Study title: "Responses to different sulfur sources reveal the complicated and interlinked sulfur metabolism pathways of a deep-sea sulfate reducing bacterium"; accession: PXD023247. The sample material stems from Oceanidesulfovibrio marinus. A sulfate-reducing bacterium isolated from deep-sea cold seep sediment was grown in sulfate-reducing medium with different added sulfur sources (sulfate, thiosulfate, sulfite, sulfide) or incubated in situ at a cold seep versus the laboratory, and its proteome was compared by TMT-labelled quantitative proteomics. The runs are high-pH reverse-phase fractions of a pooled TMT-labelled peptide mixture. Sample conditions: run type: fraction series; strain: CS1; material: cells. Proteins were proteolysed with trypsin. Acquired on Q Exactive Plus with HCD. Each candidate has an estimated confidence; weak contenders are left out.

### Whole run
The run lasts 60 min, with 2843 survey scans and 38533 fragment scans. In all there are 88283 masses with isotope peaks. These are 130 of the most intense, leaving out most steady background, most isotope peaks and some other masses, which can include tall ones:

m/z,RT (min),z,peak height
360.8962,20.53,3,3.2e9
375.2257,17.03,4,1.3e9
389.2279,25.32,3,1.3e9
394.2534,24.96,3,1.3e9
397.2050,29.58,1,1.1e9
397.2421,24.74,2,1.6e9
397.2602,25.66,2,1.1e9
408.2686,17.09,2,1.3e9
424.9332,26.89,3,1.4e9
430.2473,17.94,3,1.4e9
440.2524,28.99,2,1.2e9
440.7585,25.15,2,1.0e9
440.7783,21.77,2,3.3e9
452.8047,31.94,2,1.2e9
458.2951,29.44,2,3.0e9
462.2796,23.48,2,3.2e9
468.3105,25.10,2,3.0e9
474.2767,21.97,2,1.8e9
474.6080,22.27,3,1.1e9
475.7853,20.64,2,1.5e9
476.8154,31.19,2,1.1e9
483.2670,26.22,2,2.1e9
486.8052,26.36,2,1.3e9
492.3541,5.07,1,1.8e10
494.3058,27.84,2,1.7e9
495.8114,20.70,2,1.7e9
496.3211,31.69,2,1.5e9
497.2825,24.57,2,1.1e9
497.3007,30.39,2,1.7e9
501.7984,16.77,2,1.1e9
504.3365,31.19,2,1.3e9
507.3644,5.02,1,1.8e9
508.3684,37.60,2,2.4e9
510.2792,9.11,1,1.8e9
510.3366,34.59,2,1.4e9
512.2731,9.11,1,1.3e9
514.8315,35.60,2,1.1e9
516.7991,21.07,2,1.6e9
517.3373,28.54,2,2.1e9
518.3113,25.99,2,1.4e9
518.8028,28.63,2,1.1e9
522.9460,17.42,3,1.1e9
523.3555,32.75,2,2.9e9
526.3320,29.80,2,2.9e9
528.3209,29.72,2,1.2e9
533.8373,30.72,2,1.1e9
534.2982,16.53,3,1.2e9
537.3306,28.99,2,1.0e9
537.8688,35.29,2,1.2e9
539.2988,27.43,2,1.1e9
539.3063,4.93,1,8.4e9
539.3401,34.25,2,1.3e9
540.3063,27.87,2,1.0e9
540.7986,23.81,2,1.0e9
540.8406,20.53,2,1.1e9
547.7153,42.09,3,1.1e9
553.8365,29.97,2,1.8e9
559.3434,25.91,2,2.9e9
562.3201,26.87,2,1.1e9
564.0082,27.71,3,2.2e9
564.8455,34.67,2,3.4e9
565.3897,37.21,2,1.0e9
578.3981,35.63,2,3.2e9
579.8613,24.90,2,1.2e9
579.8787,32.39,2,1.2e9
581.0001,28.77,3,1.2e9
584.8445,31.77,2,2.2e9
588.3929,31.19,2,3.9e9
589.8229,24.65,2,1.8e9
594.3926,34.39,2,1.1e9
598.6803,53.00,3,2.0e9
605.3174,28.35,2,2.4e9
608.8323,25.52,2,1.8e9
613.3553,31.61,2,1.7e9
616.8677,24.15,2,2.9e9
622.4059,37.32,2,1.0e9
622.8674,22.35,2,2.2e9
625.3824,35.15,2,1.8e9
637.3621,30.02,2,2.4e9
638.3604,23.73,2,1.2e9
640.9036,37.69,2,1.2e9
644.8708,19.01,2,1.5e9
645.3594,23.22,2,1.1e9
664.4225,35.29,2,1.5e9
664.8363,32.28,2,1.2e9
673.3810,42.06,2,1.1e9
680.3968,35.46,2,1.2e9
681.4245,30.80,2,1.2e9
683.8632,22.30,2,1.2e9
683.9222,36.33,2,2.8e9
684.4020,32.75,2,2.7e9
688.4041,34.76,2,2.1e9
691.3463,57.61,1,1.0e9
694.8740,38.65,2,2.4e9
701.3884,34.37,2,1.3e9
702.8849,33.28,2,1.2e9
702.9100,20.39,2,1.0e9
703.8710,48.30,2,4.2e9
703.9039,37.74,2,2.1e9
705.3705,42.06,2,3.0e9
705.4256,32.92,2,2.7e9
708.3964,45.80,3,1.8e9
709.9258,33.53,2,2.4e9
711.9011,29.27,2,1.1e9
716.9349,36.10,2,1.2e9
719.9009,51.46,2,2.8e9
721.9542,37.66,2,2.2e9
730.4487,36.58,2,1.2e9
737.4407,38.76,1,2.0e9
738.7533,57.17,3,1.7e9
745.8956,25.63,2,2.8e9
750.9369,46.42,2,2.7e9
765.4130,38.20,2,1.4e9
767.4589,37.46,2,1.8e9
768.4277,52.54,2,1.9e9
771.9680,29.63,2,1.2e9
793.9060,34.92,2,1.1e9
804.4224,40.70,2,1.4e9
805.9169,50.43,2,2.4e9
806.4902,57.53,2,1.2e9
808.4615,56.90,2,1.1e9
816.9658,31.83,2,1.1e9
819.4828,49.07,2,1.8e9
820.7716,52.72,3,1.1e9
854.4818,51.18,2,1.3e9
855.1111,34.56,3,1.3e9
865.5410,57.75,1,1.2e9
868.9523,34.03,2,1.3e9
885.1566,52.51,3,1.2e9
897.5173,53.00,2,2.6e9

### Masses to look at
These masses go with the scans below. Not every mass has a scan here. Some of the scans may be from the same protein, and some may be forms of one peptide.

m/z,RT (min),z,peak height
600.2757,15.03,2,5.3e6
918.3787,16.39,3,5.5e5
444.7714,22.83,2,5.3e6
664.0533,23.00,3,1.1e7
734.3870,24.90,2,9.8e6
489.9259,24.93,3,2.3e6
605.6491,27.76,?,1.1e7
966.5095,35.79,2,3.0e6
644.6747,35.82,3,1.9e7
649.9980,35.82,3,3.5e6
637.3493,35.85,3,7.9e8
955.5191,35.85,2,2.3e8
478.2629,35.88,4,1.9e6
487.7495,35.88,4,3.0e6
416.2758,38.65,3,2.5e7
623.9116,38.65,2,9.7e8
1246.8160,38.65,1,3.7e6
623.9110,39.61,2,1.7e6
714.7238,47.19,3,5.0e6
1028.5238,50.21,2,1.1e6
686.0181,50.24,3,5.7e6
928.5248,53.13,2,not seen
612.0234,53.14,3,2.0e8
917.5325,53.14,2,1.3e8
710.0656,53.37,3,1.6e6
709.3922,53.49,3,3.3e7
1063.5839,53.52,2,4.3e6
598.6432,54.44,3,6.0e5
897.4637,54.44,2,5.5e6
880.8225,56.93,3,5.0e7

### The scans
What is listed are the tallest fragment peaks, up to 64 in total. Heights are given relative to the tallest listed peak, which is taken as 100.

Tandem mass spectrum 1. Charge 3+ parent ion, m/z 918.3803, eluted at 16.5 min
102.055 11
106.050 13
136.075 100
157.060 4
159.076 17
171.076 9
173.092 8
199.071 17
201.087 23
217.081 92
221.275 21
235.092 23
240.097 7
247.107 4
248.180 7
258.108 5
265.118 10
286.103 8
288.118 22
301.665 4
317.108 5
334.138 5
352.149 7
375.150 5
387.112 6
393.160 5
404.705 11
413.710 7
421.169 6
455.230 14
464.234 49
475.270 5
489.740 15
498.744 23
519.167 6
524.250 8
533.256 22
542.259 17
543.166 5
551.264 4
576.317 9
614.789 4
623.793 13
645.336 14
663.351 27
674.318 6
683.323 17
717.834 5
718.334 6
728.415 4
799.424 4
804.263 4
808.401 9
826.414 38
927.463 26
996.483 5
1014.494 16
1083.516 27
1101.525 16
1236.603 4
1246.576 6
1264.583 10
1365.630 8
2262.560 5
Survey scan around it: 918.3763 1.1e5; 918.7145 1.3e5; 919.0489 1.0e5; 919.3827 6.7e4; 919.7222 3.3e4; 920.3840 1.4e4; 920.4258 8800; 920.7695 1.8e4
Possible sequences:
1. (+229.16)-ASSTSYTSSYTSSSSNDSDSESAES [high, 99%]
From: LapA family protein (DQK91_06275, A0A6P1ZM52)
Assigned peaks: imm E 102.055; y1 106.050; imm Y 136.075; internal SA 159.076; internal AE-28 173.092; internal AE 201.087; y2-18 217.081; y2 235.092; internal YT-18 247.107; internal YT 265.118; y3-18 288.118; internal SND 317.108; internal TSY-18 334.138; internal TSY 352.149; y4-18 375.150; y4 393.160; b3 475.270; b4 576.317; b5-18 645.336; b5 663.351; b6-18 808.401; b6 826.414; b7 927.463; b8-18 996.483; b8 1014.494; b9-18 1083.516; b9 1101.525; b10-18 1246.576; b10 1264.583; b11 1365.630

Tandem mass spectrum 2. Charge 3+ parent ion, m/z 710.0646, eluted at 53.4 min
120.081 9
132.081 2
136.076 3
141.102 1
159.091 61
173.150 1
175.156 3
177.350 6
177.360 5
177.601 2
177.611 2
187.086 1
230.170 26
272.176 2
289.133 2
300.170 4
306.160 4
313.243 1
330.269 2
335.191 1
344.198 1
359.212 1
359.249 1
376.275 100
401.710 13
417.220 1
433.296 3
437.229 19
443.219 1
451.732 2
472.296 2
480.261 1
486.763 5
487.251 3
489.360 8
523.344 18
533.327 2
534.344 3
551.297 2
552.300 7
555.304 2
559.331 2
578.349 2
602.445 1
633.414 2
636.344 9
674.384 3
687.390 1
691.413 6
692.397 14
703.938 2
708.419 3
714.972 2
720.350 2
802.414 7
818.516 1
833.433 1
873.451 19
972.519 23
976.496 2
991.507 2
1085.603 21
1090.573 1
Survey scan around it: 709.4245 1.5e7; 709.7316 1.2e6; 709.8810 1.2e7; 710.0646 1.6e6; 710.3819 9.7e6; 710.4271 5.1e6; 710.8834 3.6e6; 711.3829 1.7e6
Possible sequences:
1. (+229.16)-FNDNLSAVSMDTLLK(+229.16) via the M+2 peak [fairly high, 90%]
From: Iron-sulfur cluster carrier protein (DQK91_06910, A0A6P1ZIJ5)
Assigned peaks: imm F 120.081; tag ion 230.170; y1-17 359.249; y1 376.275; y2 489.360; y8-18^2 559.331; y3 602.445; b4 720.350; y5 818.516; b5 833.433; b7 991.507; b8 1090.573

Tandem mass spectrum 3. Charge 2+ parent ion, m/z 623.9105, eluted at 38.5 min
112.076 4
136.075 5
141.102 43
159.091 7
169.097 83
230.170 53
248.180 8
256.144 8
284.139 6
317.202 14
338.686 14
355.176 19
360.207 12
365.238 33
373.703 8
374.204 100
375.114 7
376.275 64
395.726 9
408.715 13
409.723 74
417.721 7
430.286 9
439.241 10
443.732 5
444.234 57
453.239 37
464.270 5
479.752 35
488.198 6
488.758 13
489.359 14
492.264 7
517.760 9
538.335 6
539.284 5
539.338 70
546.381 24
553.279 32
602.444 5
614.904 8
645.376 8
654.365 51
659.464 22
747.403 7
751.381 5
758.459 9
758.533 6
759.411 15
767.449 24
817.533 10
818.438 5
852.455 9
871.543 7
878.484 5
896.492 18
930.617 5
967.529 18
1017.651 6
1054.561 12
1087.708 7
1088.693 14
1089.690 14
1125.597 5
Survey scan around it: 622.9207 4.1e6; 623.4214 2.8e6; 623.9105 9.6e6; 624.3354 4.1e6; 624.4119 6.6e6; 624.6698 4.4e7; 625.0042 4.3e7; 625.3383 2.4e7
Possible sequences:
1. (+229.16)-SISQLIK(+229.16) [fairly high, 90%]
From: Elongation factor Ts (tsf, A0A6P1ZKE4)
Assigned peaks: tag ion 230.170; b1 317.202; y1 376.275; b2 430.286; y2 489.359; y3 602.444; parent-18^2 614.904; b4 645.376; b5 758.459; y5 817.533; b6 871.543; y6 930.617

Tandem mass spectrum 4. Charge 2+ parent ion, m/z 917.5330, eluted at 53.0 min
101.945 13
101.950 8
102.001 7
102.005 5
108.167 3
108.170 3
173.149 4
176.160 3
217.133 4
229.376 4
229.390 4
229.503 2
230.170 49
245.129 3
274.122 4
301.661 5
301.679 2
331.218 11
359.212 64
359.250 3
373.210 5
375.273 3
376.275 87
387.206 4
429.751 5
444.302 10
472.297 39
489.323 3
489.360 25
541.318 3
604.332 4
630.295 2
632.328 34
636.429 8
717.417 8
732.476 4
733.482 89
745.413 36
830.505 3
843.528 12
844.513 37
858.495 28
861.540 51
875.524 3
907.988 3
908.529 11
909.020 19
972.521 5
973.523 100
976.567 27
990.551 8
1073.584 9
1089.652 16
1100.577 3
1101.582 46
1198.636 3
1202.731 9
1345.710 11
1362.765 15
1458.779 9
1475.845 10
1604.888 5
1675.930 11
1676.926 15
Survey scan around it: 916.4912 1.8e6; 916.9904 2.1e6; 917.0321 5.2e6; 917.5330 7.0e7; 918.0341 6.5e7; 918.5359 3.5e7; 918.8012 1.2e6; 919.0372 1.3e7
Possible sequences:
1. (+229.16)-EIC(+57.02)LLDQPFIK(+229.16) [high, 99%]
From: Elongation factor Ts (tsf, A0A6P1ZKE4)
Assigned peaks: internal PF-28 217.133; tag ion 230.170; internal PF 245.129; internal IC(+57.02) 274.122; a1 331.218; b1 359.212; y1-17 359.250; y1 376.275; internal IC(+57.02)L 387.206; a2 444.302; b2 472.297; y2 489.360; a3 604.332; b3 632.328; y3 636.429; a4 717.417; y4 733.482; b4 745.413; a5 830.505; y5-17 844.513; b5 858.495; y5 861.540; parent-18^2 908.529; parent-17^2 909.020; b6 973.523; y6 976.567; a7 1073.584; y7 1089.652; b7 1101.582; b8 1198.636; y8 1202.731; b9 1345.710; y9 1362.765; b10 1458.779; y10 1475.845

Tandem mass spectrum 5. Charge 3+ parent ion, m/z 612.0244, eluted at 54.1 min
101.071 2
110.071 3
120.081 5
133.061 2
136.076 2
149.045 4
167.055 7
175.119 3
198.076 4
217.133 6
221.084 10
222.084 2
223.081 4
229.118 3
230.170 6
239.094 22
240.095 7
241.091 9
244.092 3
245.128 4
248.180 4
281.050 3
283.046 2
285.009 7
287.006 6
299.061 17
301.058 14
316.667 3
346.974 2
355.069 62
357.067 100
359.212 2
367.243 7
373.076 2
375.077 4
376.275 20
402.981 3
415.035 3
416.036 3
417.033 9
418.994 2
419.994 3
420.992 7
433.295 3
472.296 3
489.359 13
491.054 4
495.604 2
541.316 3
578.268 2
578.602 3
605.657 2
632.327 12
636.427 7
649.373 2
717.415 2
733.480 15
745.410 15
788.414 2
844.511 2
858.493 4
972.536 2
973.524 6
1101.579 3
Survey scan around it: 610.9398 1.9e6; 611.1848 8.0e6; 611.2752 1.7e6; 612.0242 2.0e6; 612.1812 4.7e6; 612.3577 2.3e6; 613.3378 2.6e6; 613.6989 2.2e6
The same neutral mass as scan 4, at another charge. The peaks in common include that scan's b4, b5, b6, b7, y1, y2, y3 and y4.
Possible sequences:
1. (+229.16)-EIC(+57.02)LLDQPFIK(+229.16) [high, 99%]
From: Elongation factor Ts (tsf, A0A6P1ZKE4)
Assigned peaks: imm Q 101.071; imm F 120.081; tag ion 230.170; b1 359.212; y4^2 367.243; y1 376.275; b2 472.296; y2 489.359; b3 632.327; y3 636.427; a4 717.415; y4 733.480; b4 745.410; y5-17 844.511; b5 858.493; b6 973.524; b7 1101.579

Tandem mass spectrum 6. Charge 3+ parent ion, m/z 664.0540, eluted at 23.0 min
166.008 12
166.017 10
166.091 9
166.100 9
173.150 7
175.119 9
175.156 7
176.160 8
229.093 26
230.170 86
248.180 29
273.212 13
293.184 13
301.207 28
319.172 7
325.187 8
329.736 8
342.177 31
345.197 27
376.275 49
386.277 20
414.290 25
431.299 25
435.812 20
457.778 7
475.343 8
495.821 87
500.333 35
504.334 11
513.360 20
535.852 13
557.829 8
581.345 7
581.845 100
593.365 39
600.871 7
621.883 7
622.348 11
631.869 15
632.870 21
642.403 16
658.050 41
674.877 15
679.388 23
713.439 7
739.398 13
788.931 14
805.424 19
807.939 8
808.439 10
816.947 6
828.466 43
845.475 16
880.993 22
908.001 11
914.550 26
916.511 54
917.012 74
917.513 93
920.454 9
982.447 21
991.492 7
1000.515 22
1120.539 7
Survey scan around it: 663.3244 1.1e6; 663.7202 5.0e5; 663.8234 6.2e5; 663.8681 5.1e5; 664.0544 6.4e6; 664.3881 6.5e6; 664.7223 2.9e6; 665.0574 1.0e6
Possible sequences:
1. (+229.16)-K(+229.16)ALVEADGDEQK(+229.16) [high, 99%]
From: Elongation factor Ts (tsf, A0A6P1ZKE4)
Assigned peaks: tag ion 230.170; b2^2 329.736; y1 376.275; b3^2 386.277; b4^2 435.812; b5^2 500.333; y2 504.334; b6^2 535.852; b7^2 593.365; parent-18^3 658.050; b9^2 679.388; y5 805.424; b11^2 807.939; b11^2 isotope 808.439; y6 920.454; y7 991.492; y8 1120.539

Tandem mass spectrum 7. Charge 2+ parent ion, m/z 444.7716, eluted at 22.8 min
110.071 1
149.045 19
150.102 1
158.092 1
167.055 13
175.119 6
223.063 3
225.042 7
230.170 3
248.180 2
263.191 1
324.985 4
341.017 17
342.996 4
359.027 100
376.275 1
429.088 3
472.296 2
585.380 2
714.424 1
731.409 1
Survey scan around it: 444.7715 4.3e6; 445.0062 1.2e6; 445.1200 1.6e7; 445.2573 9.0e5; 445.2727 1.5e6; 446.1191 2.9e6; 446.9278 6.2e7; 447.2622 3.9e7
Possible sequences: unknown

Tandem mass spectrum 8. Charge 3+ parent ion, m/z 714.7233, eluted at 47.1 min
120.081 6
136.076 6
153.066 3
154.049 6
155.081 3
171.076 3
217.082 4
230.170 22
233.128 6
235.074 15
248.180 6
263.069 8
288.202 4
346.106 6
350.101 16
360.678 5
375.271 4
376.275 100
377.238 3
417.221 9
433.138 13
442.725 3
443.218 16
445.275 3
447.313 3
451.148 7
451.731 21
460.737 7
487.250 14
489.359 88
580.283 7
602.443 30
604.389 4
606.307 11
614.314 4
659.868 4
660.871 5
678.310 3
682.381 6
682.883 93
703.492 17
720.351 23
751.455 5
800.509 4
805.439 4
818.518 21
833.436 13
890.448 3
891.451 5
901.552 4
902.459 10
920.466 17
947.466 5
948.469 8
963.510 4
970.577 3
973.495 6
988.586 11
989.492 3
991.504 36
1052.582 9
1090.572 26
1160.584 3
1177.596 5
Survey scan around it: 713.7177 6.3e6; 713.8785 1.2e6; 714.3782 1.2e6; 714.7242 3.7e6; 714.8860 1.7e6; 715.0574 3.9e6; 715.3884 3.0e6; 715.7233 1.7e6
Possible sequences:
1. (+229.16)-FNDNLSAVSM(+15.99)DTLLK(+229.16) [high, 99%]
From: Iron-sulfur cluster carrier protein (DQK91_06910, A0A6P1ZIJ5)
Assigned peaks: imm F 120.081; internal DT 217.082; tag ion 230.170; internal SM(+15.99) 235.074; internal M(+15.99)D 263.069; internal SM(+15.99)D 350.101; y1 376.275; b1 377.238; internal SM(+15.99)DT 451.148; y2 489.359; y3 602.443; b3 606.307; y4 703.492; b4 720.351; y5-18 800.509; a5 805.439; y5 818.518; b5 833.436; y6-64 901.552; b6-18 902.459; b6 920.466; a7 963.510; b7-18 973.495; y7-64 988.586; b7 991.504; y7 1052.582; b8 1090.572; b9-17 1160.584; b9 1177.596

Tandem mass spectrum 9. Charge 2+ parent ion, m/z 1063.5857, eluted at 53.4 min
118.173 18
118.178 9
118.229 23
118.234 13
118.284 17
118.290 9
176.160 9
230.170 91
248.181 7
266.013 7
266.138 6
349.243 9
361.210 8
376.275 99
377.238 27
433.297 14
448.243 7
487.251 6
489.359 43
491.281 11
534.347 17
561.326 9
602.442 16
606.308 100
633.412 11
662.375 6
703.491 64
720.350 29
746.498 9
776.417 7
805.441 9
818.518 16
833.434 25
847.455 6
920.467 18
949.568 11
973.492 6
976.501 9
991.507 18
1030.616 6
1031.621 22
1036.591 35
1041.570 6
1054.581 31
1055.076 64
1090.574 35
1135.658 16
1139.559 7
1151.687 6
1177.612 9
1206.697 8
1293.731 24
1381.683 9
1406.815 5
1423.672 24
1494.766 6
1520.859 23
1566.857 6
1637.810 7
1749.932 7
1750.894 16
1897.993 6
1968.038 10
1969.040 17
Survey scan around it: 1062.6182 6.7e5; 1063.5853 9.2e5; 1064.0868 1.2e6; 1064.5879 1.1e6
Compared with scan 8, the neutral mass is about 15.99 Da lighter. Shared peaks include scan 8's b7, b8, b9, y1, y2, y3, y4 and y5. Shifted by that mass: scan 8's y7 to 1036.591.
Possible sequences:
1. (+229.16)-FNDNLSAVSMDTLLK(+229.16) [high, 99%]
From: Iron-sulfur cluster carrier protein (DQK91_06910, A0A6P1ZIJ5)
Assigned peaks: tag ion 230.170; a1 349.243; y1 376.275; b1 377.238; y2 489.359; b2 491.281; y3 602.442; b3 606.308; y4 703.491; b4 720.350; a5 805.441; y5 818.518; b5 833.434; b6 920.467; y6 949.568; b7-18 973.492; b7 991.507; y7 1036.591; parent-18^2 1054.581; parent-17^2 1055.076; b8 1090.574; y8 1135.658; b9 1177.612; y9 1206.697; y10 1293.731; y11 1406.815; b11 1423.672; y12 1520.859; b13 1637.810; y14 1749.932; b14 1750.894

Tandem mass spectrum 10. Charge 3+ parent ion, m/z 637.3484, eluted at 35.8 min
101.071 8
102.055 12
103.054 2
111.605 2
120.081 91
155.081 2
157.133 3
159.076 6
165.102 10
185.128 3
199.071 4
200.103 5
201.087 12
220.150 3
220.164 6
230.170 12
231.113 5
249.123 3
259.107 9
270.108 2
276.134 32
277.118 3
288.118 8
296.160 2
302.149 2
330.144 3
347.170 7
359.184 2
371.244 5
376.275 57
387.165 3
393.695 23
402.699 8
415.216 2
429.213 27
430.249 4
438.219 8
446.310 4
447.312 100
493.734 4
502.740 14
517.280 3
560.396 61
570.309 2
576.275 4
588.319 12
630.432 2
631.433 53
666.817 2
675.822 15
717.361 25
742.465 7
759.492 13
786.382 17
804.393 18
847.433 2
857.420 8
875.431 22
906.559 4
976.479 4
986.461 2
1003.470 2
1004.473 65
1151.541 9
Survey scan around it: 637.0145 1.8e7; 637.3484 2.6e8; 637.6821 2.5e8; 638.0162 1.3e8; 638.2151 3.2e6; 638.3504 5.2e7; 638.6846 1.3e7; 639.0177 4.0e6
Possible sequences:
1. (+229.16)-AESAESAEFQALAK(+229.16) [high, 99%]
From: Elongation factor Ts (tsf, A0A6P1ZKE4)
Assigned peaks: imm Q 101.071; imm E 102.055; imm F 120.081; internal AL-28 157.133; internal SA 159.076; internal AL 185.128; internal QA 200.103; internal AE 201.087; tag ion 230.170; internal EF-28 249.123; internal EF-18 259.107; internal ESA-18 270.108; internal FQ 276.134; internal EF 277.118; internal ESA 288.118; internal FQA 347.170; y1 376.275; b2 430.249; y2 447.312; b3 517.280; y3 560.396; b4-18 570.309; b4 588.319; y4 631.433; b5 717.361; y5-17 742.465; y5 759.492; b6-18 786.382; b6 804.393; a7 847.433; b7-18 857.420; b7 875.431; y6 906.559; a8 976.479; b8-18 986.461; b8 1004.473; b9 1151.541

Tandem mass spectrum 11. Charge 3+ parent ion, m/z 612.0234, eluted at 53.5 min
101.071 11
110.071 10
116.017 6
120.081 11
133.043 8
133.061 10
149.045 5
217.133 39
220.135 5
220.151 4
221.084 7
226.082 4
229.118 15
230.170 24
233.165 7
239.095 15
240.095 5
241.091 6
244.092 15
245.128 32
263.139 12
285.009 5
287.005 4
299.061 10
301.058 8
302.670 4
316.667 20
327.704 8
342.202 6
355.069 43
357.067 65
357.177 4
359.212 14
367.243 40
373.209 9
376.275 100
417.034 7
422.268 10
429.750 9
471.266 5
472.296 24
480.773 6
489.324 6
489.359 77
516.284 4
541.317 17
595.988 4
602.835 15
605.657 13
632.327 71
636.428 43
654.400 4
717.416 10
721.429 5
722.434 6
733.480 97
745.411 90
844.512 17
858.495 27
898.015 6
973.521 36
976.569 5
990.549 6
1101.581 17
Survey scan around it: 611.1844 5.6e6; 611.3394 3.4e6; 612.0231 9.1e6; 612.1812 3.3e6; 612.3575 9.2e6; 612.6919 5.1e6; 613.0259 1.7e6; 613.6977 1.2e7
The same precursor as scan 5. The peaks in common include that scan's b5, b6, b7, y1, y2, y3, y4 and y4^2.
Possible sequences:
1. (+229.16)-EIC(+57.02)LLDQPFIK(+229.16) [high, 99%]
From: Elongation factor Ts (tsf, A0A6P1ZKE4)
Assigned peaks: imm Q 101.071; imm F 120.081; imm C(cam) 133.043; internal PF-28 217.133; internal LD 229.118; tag ion 230.170; internal DQ 244.092; internal PF 245.128; internal LLD 342.202; internal LDQ 357.177; b1 359.212; y4^2 367.243; y1 376.275; b2 472.296; y2 489.359; b3 632.327; y3 636.428; a4 717.416; y4 733.480; b4 745.411; y5-17 844.512; b5 858.495; b6 973.521; y6 976.569; b7 1101.581

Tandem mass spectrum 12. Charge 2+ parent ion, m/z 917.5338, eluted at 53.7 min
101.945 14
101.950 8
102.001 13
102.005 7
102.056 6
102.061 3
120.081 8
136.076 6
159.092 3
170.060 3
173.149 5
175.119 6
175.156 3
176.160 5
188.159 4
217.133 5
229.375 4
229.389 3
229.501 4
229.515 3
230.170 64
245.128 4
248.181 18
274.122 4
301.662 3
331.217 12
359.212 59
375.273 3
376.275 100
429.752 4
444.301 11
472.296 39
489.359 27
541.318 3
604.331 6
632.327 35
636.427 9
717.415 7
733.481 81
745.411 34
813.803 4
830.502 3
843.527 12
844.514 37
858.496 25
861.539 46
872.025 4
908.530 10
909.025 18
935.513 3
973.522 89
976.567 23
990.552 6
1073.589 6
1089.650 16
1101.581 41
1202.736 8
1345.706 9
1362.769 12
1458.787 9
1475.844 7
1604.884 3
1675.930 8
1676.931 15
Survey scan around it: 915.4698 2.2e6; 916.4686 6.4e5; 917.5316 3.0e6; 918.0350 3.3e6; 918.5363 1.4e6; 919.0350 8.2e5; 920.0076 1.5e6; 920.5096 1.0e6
The same precursor as scan 4. The peaks in common include scan 4's y3, y4, y5, y6, y7, y8, y9 and y10.
Possible sequences:
1. (+229.16)-EIC(+57.02)LLDQPFIK(+229.16) [high, 99%]
From: Elongation factor Ts (tsf, A0A6P1ZKE4)
Assigned peaks: imm E 102.056; imm F 120.081; internal PF-28 217.133; tag ion 230.170; internal PF 245.128; internal IC(+57.02) 274.122; a1 331.217; b1 359.212; y1 376.275; a2 444.301; b2 472.296; y2 489.359; a3 604.331; b3 632.327; y3 636.427; a4 717.415; y4 733.481; b4 745.411; a5 830.502; y5-17 844.514; b5 858.496; y5 861.539; parent-18^2 908.530; parent-17^2 909.025; b6 973.522; y6 976.567; a7 1073.589; y7 1089.650; b7 1101.581; y8 1202.736; b9 1345.706; y9 1362.769; b10 1458.787; y10 1475.844

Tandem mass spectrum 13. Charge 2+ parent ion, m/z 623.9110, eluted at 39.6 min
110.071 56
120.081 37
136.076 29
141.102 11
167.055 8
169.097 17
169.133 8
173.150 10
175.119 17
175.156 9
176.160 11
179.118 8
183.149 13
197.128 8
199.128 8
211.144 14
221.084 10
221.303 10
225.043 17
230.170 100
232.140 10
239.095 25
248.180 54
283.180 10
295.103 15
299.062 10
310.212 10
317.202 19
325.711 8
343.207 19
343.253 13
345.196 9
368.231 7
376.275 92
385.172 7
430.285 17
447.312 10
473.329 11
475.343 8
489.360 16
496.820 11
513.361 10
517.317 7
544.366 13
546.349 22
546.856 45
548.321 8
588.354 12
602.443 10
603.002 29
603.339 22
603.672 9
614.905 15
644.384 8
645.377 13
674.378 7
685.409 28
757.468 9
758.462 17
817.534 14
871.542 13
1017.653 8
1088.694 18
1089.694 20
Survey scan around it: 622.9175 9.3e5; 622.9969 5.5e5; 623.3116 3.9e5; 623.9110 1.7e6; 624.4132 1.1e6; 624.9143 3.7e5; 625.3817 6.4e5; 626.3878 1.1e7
The same precursor as scan 3. The peaks in common include scan 3's b2, b4, b5, b6, y1, y2, y3 and y5.
Possible sequences:
1. (+229.16)-SISQLIK(+229.16) [high, 99%]
From: Elongation factor Ts (tsf, A0A6P1ZKE4)
Assigned peaks: tag ion 230.170; b1 317.202; y1 376.275; b2 430.285; y2 489.360; b3 517.317; y3 602.443; parent-18^2 614.905; b4 645.377; b5 758.462; y5 817.534; b6 871.542

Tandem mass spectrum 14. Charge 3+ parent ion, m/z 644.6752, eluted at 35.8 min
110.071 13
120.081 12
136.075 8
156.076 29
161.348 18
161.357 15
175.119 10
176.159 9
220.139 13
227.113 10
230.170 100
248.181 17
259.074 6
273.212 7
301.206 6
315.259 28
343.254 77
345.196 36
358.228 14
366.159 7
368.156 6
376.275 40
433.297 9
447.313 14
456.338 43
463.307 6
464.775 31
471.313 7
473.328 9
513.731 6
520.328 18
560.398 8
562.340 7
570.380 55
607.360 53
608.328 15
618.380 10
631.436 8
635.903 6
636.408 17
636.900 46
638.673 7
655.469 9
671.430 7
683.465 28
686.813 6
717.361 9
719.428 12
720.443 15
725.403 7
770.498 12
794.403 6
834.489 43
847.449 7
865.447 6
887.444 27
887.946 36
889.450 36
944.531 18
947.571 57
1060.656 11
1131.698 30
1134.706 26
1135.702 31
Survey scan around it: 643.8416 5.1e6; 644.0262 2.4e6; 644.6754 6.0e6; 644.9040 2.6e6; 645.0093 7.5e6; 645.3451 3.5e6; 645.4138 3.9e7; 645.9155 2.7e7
Possible sequences:
1. (+229.16)-AESAESAEFQALAK(+229.16), carrying a sodium ion in place of a proton (+21.982 Da) at an undetermined site [low, 40%]
From: Elongation factor Ts (tsf, A0A6P1ZKE4), if the peptide is right
Assigned peaks: imm F 120.081; tag ion 230.170; a1 273.212; b1 301.206; y1 376.275; y2 447.313; y3 560.398; y9^2 608.328; y4 631.436; parent-18^3 638.673; b5 717.361

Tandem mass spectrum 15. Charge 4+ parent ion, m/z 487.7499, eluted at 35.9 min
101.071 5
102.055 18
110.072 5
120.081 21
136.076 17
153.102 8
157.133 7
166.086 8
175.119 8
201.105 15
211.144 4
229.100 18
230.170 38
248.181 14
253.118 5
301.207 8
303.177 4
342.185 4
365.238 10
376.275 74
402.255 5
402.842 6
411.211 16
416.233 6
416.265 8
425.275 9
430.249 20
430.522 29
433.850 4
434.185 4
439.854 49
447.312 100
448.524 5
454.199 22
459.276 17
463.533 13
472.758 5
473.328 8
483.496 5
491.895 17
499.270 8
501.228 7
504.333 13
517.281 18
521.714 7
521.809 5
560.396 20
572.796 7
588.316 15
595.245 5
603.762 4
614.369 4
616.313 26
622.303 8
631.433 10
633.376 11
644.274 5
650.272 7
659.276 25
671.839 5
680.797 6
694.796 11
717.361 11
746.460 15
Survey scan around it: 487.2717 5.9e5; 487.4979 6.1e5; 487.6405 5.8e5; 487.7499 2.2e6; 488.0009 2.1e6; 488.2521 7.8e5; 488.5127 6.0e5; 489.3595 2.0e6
Against scan 10, the neutral mass is about 37.95 Da heavier. Recurring here: scan 10's b2, b3, b4, b5, y1, y2, y3 and y4.
Possible sequences:
1. (+229.16)-AESAESAEFQALAK(+229.16), carrying a calcium ion in place of two protons (+37.947 Da) at an undetermined site [fairly high, 90%]
From: Elongation factor Ts (tsf, A0A6P1ZKE4)
Assigned peaks: imm Q 101.071; imm E 102.055; imm F 120.081; tag ion 230.170; b1 301.207; y1 376.275; a2 402.255; b2 430.249; y2 447.312; parent-17^4 483.496; b3-18 499.270; b3 517.281; y3 560.396; y8^2 572.796; b4 588.316; y9^2 616.313; y4 631.433; b5 717.361

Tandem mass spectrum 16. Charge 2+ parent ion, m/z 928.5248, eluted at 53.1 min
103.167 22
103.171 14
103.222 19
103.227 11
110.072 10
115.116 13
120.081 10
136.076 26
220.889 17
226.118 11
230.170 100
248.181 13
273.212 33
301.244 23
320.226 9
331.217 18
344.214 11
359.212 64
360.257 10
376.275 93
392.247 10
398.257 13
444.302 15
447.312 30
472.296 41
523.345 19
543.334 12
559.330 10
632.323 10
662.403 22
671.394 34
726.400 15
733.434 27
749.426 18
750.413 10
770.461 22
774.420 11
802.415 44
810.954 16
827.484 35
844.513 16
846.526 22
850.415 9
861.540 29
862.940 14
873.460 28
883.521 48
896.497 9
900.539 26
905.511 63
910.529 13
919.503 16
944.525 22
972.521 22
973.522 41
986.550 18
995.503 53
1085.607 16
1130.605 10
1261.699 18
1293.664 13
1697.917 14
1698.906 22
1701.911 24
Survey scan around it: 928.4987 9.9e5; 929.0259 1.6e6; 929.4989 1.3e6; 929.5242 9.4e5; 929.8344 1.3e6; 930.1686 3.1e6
Compared with scan 12, the neutral mass is about 21.98 Da heavier. The peaks in common include scan 12's b1, b2, b3, y1 and y5. Shifted by that mass: that scan's b6 to 995.503.
Possible sequences:
1. (+229.16)-EIC(+57.02)LLDQPFIK(+229.16) and a sodium ion in place of a proton (+21.982 Da), position not fixed by the fragments [fairly high, 90%]
From: Elongation factor Ts (tsf, A0A6P1ZKE4)
Assigned peaks: imm F 120.081; tag ion 230.170; a1 331.217; b1 359.212; y1 376.275; a2 444.302; b2 472.296; b3 632.323; y5-17 844.513; y5 861.540; b6 995.503

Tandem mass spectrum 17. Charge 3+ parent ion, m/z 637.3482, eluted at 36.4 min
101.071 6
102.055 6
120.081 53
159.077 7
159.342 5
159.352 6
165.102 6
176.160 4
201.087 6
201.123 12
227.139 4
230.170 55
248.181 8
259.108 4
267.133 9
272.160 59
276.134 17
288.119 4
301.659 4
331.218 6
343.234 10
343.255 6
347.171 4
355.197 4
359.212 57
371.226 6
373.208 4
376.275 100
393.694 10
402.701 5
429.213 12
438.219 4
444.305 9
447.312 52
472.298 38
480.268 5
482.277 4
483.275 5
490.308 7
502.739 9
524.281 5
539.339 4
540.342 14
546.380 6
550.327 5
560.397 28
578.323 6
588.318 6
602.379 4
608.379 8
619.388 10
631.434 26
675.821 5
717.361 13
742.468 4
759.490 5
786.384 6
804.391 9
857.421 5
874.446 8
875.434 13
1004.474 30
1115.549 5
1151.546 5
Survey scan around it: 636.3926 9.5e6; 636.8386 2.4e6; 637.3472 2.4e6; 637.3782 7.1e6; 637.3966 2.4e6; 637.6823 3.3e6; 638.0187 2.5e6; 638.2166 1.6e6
The same precursor as scan 10. Shared peaks include that scan's b7, b8, b9, y1, y2, y3, y4 and y5.
Possible sequences:
1. (+229.16)-AESAESAEFQALAK(+229.16) [high, 98%]
From: Elongation factor Ts (tsf, A0A6P1ZKE4)
Assigned peaks: imm Q 101.071; imm E 102.055; imm F 120.081; internal SA 159.077; internal AE 201.087; tag ion 230.170; internal FQ 276.134; internal ESA 288.119; internal FQA 347.171; y1 376.275; y2 447.312; y3 560.397; b4 588.318; y4 631.434; b5 717.361; y5-17 742.468; y5 759.490; b6-18 786.384; b6 804.391; b7-18 857.421; b7 875.434; b8 1004.474; b9 1151.546

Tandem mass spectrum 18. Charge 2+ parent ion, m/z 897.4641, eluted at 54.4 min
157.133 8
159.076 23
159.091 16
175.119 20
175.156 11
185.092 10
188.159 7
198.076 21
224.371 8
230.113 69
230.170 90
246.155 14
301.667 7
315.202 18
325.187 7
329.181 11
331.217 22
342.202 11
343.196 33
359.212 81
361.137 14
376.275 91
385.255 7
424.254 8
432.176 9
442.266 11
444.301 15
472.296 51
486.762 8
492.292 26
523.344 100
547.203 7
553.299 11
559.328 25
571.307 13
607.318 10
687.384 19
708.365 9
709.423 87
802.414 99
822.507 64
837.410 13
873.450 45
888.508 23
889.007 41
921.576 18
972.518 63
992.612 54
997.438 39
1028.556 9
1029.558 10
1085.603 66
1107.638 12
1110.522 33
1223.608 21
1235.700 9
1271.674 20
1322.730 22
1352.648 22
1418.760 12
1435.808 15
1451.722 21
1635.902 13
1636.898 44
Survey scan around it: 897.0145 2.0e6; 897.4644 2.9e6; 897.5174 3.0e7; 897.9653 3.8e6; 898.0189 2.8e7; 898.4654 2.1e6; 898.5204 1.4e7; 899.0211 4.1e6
Possible sequences:
1. SAAIVELLC(+57.02)ETDFVAR [high, 99%]
From: Elongation factor Ts (tsf, A0A6P1ZKE4)
Assigned peaks: b2 159.076; y1 175.119; b3 230.113; y2 246.155; a4 315.202; b4-18 325.187; internal IVE 342.202; b4 343.196; b5-18 424.254; b5 442.266; y4 492.292; b6-18 553.299; b6 571.307; y5 607.318; y6 708.365; y7 837.410; y8 997.438; y9 1110.522; y10 1223.608; y11 1352.648; y12 1451.722

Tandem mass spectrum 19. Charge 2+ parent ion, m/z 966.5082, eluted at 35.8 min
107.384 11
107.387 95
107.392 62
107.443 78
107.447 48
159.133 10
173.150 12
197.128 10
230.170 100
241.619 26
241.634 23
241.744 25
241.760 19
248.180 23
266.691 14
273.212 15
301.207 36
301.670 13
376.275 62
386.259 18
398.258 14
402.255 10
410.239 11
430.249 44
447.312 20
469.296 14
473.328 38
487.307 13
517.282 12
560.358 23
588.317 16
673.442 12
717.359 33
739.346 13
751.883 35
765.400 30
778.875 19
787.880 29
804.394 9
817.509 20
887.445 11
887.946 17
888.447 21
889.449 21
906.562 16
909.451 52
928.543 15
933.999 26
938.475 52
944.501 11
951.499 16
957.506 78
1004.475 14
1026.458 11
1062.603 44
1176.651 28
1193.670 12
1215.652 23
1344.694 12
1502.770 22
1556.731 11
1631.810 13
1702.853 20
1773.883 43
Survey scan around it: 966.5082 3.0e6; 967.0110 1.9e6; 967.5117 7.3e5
Compared with scan 10, the neutral mass is about 21.98 Da heavier. The peaks in common include scan 10's b2, b3, b4, b5, b6, y1, y2 and y6. Moved by the same mass: scan 10's b8 to 1026.458.
Possible sequences:
1. (+229.16)-AESAESAEFQALAK(+229.16) and a sodium ion in place of a proton (+21.982 Da), position not fixed by the fragments [fairly high, 90%]
From: Elongation factor Ts (tsf, A0A6P1ZKE4)
Assigned peaks: tag ion 230.170; a1 273.212; b1 301.207; y1 376.275; a2 402.255; b2 430.249; y2 447.312; b3 517.282; b4 588.317; b5 717.359; y12^2 751.883; b6 804.394; y6 906.562; parent-18^2 957.506; b8 1026.458; y9 1215.652; y10 1344.694; y12 1502.770; b13 1556.731; y13 1631.810

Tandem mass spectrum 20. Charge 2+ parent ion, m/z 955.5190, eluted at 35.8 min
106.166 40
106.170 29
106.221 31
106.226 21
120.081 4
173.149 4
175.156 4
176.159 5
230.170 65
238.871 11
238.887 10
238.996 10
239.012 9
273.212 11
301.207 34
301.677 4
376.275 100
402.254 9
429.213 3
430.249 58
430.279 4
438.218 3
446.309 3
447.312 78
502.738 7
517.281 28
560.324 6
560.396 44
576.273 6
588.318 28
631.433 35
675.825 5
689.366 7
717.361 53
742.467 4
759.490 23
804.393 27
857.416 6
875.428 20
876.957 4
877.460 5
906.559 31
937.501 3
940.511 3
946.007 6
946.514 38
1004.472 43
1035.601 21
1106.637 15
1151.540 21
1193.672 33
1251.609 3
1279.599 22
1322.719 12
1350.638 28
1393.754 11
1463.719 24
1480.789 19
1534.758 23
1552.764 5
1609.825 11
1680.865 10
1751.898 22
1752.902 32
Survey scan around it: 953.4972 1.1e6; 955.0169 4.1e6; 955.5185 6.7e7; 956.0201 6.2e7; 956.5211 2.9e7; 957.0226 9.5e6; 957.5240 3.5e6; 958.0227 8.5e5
The same neutral mass as scan 10, in a different charge state and at about the same time. Shared peaks include scan 10's b8, b9, y1, y2, y3, y4, y5 and y6.
Possible sequences:
1. (+229.16)-AESAESAEFQALAK(+229.16) [high, 99%]
From: Elongation factor Ts (tsf, A0A6P1ZKE4)
Assigned peaks: imm F 120.081; tag ion 230.170; a1 273.212; b1 301.207; y1 376.275; a2 402.254; b2 430.249; y2 447.312; b3 517.281; a4 560.324; y3 560.396; b4 588.318; y4 631.433; a5 689.366; b5 717.361; y5-17 742.467; y5 759.490; b6 804.393; b7-18 857.416; b7 875.428; y6 906.559; parent-18^2 946.514; b8 1004.472; y7 1035.601; y8 1106.637; b9 1151.540; y9 1193.672; a10 1251.609; b10 1279.599; y10 1322.719; b11 1350.638; y11 1393.754; b12 1463.719; y12 1480.789; b13 1534.758; y13 1609.825

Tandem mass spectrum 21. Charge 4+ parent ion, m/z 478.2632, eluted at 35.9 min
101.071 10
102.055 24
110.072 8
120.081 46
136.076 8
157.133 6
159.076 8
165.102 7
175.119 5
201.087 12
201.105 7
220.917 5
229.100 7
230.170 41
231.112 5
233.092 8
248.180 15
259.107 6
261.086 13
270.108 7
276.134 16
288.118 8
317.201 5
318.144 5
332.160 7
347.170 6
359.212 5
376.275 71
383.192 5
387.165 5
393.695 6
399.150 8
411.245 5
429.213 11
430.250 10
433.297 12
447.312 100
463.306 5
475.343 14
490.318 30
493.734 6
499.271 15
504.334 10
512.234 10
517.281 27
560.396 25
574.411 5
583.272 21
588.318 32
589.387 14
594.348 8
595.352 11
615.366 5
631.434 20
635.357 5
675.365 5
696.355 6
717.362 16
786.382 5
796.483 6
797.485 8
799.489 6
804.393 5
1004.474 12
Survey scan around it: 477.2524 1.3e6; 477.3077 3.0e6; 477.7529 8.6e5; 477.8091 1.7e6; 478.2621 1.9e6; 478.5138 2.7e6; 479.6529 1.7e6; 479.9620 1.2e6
The same neutral mass as scan 20, in a different charge state and at about the same time. Shared peaks include scan 20's b4, b5, b6, b8, y1, y2, y3 and y4.
Possible sequences:
1. (+229.16)-AESAESAEFQALAK(+229.16) [high, 99%]
From: Elongation factor Ts (tsf, A0A6P1ZKE4)
Assigned peaks: imm Q 101.071; imm E 102.055; imm F 120.081; internal SA 159.076; internal AE 201.087; tag ion 230.170; internal ESA-18 270.108; internal FQ 276.134; internal ESA 288.118; internal FQA 347.170; y1 376.275; b2 430.250; y2 447.312; b3-18 499.271; b3 517.281; y3 560.396; b4 588.318; y4 631.434; b5 717.362; b6-18 786.382; b6 804.393; b8 1004.474

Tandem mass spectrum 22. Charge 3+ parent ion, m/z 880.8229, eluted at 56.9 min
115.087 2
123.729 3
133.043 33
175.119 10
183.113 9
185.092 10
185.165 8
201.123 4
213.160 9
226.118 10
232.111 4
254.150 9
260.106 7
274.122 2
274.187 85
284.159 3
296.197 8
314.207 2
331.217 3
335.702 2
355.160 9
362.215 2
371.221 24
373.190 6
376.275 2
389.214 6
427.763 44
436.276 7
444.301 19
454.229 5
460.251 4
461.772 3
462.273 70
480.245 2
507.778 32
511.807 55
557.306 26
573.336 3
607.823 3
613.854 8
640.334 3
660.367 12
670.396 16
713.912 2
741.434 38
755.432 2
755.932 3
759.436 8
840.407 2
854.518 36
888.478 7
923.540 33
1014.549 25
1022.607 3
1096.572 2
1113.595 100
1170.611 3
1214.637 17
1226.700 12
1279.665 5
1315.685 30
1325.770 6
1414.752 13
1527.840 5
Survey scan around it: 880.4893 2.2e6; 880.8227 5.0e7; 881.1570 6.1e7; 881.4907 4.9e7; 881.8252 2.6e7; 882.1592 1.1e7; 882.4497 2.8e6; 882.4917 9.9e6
Possible sequences:
1. (+229.16)-TIPEALC(+57.02)VIVTTPQEVSLADVR [high, 99%]
From: Iron-sulfur cluster carrier protein (DQK91_06910, A0A6P1ZIJ5)
Assigned peaks: imm C(cam) 133.043; y1 175.119; internal VT-18 183.113; internal VI-28 185.165; internal VT 201.123; internal VI 213.160; internal PQ 226.118; internal C(+57.02)V-28 232.111; internal C(+57.02)V 260.106; internal LC(+57.02) 274.122; y2 274.187; internal IVT-18 296.197; internal IVT 314.207; b1 331.217; internal PQE 355.160; y7-18^2 371.221; internal LC(+57.02)V 373.190; y3 389.214; b2 444.301; internal PQEV 454.229; y4 460.251; y5 573.336; y11^2 607.823; y6 660.367; b4 670.396; b5 741.434; y7 759.436; b6 854.518; y8 888.478; b7 1014.549; y10-17 1096.572; y11 1214.637; b9 1226.700; y12 1315.685; b10 1325.770; y13 1414.752

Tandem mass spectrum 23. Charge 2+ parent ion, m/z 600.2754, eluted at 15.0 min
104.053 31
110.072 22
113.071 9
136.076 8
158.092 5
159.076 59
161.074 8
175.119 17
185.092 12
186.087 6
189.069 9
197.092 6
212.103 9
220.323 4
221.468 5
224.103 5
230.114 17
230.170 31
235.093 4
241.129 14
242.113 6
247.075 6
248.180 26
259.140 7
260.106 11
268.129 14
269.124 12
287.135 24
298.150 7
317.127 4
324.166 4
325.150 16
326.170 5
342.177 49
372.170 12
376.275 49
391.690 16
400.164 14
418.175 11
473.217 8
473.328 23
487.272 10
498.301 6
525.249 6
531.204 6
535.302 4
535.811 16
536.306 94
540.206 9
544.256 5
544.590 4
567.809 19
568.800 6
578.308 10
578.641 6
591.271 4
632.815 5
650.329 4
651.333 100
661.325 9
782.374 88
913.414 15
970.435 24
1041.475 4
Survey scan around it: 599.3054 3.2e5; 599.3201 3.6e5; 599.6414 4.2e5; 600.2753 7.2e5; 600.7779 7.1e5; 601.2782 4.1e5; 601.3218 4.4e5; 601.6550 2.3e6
Possible sequences:
1. TGAGMMDC(+57.02)K(+229.16) [high, 99%]
From: Elongation factor Ts (tsf, A0A6P1ZKE4)
Assigned peaks: imm M 104.053; b2 159.076; internal GM-28 161.074; internal GAG 186.087; internal GM 189.069; b3-18 212.103; b3 230.114; tag ion 230.170; internal MD 247.075; a4 259.140; internal AGM 260.106; b4-18 269.124; b4 287.135; internal GAGM 317.127; y1 376.275; y4^2 391.690; b5-18 400.164; b5 418.175; b6-18 531.204; y2 536.306; parent-18^2 591.271; y3 651.333; y4 782.374; y5 913.414; y6 970.435; y7 1041.475

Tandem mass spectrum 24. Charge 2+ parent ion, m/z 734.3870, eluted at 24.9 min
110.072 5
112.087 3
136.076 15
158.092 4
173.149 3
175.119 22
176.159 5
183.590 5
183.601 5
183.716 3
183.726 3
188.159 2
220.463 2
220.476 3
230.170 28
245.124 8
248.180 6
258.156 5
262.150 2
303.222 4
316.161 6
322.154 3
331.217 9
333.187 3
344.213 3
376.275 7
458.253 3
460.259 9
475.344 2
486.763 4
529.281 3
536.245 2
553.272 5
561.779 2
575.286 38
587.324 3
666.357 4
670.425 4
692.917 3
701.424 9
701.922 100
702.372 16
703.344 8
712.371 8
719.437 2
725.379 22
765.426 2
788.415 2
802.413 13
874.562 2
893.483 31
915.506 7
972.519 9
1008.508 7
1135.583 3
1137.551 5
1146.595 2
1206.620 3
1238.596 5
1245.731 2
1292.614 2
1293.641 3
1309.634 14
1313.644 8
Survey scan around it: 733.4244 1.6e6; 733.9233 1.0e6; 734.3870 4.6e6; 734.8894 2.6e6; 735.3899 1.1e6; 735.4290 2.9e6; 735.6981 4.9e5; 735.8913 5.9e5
Possible sequences:
1. (+229.16)-TEDGAVLGYASR [high, 99%]
From: Cobyric acid synthase (cobQ, A0A6P1ZC27)
Assigned peaks: imm R-17 112.087; imm Y 136.076; y1-17 158.092; y1 175.119; tag ion 230.170; y2-17 245.124; y2 262.150; a1 303.222; y3-17 316.161; b1 331.217; y3 333.187; b2 460.259; y5-17 536.245; y5 553.272; b3 575.286; y6 666.357; b5 703.344; parent-18^2 725.379; y7 765.426; b6 802.413; y9 893.483; b8 972.519; y10 1008.508; b9 1135.583; y11 1137.551; b10 1206.620; b11 1293.641

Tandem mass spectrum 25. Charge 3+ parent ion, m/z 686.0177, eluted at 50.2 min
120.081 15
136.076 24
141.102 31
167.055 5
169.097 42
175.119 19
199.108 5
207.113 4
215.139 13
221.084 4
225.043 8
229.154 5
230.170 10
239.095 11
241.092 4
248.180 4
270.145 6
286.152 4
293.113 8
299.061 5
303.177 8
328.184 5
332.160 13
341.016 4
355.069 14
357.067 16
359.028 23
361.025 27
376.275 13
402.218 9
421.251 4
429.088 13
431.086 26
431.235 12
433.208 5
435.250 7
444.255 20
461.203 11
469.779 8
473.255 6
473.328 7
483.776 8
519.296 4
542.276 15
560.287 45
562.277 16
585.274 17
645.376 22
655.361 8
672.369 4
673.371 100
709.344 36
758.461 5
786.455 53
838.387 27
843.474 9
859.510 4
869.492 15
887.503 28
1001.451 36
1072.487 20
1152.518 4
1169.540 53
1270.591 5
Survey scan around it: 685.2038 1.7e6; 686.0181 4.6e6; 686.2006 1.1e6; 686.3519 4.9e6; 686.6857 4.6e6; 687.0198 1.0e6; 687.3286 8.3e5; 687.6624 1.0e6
Possible sequences:
1. (+229.16)-GDASLLTPAYEFMQQR [high, 99%]
From: Cobyric acid synthase (cobQ, A0A6P1ZC27)
Assigned peaks: imm F 120.081; imm Y 136.076; internal PA-28 141.102; internal PA 169.097; y1 175.119; internal TP 199.108; internal LT 215.139; tag ion 230.170; internal TPA 270.145; y2-17 286.152; internal YE 293.113; y2 303.177; internal PAY 332.160; b2 402.218; y3 431.235; internal TPAY 433.208; internal PAYE 461.203; b3 473.255; b4-18 542.276; b4 560.287; y4 562.277; y9^2 585.274; a5 645.376; b5-18 655.361; b5 673.371; y5 709.344; a6 758.461; b6 786.455; y6 838.387; a7 859.510; b7-18 869.492; b7 887.503; y7 1001.451; y8 1072.487; y9-17 1152.518; y9 1169.540; y10 1270.591

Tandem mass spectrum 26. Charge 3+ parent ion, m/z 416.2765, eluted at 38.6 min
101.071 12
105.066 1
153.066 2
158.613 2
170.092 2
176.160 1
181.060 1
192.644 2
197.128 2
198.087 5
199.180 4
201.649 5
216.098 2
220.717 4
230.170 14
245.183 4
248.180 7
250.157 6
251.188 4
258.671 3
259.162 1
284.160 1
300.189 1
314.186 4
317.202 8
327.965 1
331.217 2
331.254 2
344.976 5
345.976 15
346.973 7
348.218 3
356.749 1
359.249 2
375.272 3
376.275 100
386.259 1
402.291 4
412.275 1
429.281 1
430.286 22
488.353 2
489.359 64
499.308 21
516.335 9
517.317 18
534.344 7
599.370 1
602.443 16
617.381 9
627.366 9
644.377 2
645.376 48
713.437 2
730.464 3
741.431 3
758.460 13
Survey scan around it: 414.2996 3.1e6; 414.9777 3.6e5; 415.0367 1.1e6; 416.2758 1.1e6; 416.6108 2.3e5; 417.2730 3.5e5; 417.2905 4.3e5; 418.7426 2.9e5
The same neutral mass as scan 13, at another charge. Recurring here: scan 13's b1, b2, b3, b4, b5, y1, y2 and y3.
Possible sequences:
1. (+229.16)-SISQLIK(+229.16) [high, 99%]
From: Elongation factor Ts (tsf, A0A6P1ZKE4)
Assigned peaks: imm Q 101.071; internal SQ-18 198.087; internal SQ 216.098; tag ion 230.170; y2^2 245.183; b1 317.202; y1-17 359.249; y1 376.275; a2 402.291; b2-18 412.275; b2 430.286; y2 489.359; b3-18 499.308; b3 517.317; y3 602.443; a4 617.381; b4-18 627.366; b4 645.376; a5 730.464; b5-17 741.431; b5 758.460

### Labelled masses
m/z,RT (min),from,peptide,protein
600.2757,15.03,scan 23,TGAGMMDC(+57.02)K(+229.16),tsf
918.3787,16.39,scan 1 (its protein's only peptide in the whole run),(+229.16)-ASSTSYTSSYTSSSSNDSDSESAES,LapA family protein (A0A6P1ZM52) (rests on one peptide)
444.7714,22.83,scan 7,not assigned,-
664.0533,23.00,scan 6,(+229.16)-K(+229.16)ALVEADGDEQK(+229.16),tsf
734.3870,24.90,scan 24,(+229.16)-TEDGAVLGYASR,cobQ
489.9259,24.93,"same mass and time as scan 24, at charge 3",(+229.16)-TEDGAVLGYASR,cobQ
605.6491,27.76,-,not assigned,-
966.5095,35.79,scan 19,(+229.16)-AESAESAEFQALAK(+229.16) with a sodium ion in place of a proton (+21.982 Da) (unlocalised),tsf
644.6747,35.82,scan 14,(+229.16)-AESAESAEFQALAK(+229.16) with a sodium ion in place of a proton (+21.982 Da) (unlocalised) (only a guess),"tsf, if the peptide is right"
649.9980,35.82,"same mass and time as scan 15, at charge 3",(+229.16)-AESAESAEFQALAK(+229.16) with a calcium ion in place of two protons (+37.947 Da); the site is not settled,tsf
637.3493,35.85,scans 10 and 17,(+229.16)-AESAESAEFQALAK(+229.16),tsf
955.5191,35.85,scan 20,(+229.16)-AESAESAEFQALAK(+229.16),tsf
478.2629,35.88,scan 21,(+229.16)-AESAESAEFQALAK(+229.16),tsf
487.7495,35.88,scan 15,(+229.16)-AESAESAEFQALAK(+229.16) + a calcium ion in place of two protons (+37.947 Da) (site open),tsf
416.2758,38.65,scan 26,(+229.16)-SISQLIK(+229.16),tsf
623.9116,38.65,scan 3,(+229.16)-SISQLIK(+229.16),tsf
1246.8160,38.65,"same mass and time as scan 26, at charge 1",(+229.16)-SISQLIK(+229.16),tsf
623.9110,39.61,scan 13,(+229.16)-SISQLIK(+229.16),tsf
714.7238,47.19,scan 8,(+229.16)-FNDNLSAVSM(+15.99)DTLLK(+229.16),Iron-sulfur cluster carrier protein (A0A6P1ZIJ5)
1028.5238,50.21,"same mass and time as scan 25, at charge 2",(+229.16)-GDASLLTPAYEFMQQR,cobQ
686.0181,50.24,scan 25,(+229.16)-GDASLLTPAYEFMQQR,cobQ
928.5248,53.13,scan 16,(+229.16)-EIC(+57.02)LLDQPFIK(+229.16) with a sodium ion in place of a proton (+21.982 Da) (unlocalised),tsf
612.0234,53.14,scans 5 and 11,(+229.16)-EIC(+57.02)LLDQPFIK(+229.16),tsf
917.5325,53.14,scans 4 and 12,(+229.16)-EIC(+57.02)LLDQPFIK(+229.16),tsf
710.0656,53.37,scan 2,(+229.16)-FNDNLSAVSMDTLLK(+229.16) via the M+2 peak,Iron-sulfur cluster carrier protein (A0A6P1ZIJ5)
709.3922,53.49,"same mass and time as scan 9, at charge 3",(+229.16)-FNDNLSAVSMDTLLK(+229.16),Iron-sulfur cluster carrier protein (A0A6P1ZIJ5)
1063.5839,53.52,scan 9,(+229.16)-FNDNLSAVSMDTLLK(+229.16),Iron-sulfur cluster carrier protein (A0A6P1ZIJ5)
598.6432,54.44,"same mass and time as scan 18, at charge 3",SAAIVELLC(+57.02)ETDFVAR,tsf
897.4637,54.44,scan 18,SAAIVELLC(+57.02)ETDFVAR,tsf
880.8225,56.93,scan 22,(+229.16)-TIPEALC(+57.02)VIVTTPQEVSLADVR,Iron-sulfur cluster carrier protein (A0A6P1ZIJ5)

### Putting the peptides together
- Scans 2, 8, 9 and 22: 2 peptides of Iron-sulfur cluster carrier protein (DQK91_06910, A0A6P1ZIJ5). These scans cover residues 102-116 and 166-187 of its 294 residues.
- Scans 3, 4, 5, 6, 10, 11, 12, 13, 15, 16, 17, 18, 19, 20, 21, 23 and 26: 6 peptides of Elongation factor Ts (tsf, A0A6P1ZKE4). These scans cover residues 15-35, 70-85, 185-198, 257-267 and 272-278 of its 303 residues. Scan 14 may belong here too.
- Scans 24 and 25: 2 peptides of Cobyric acid synthase (cobQ, A0A6P1ZC27). These scans cover residues 195-210 and 422-433 of its 504 residues.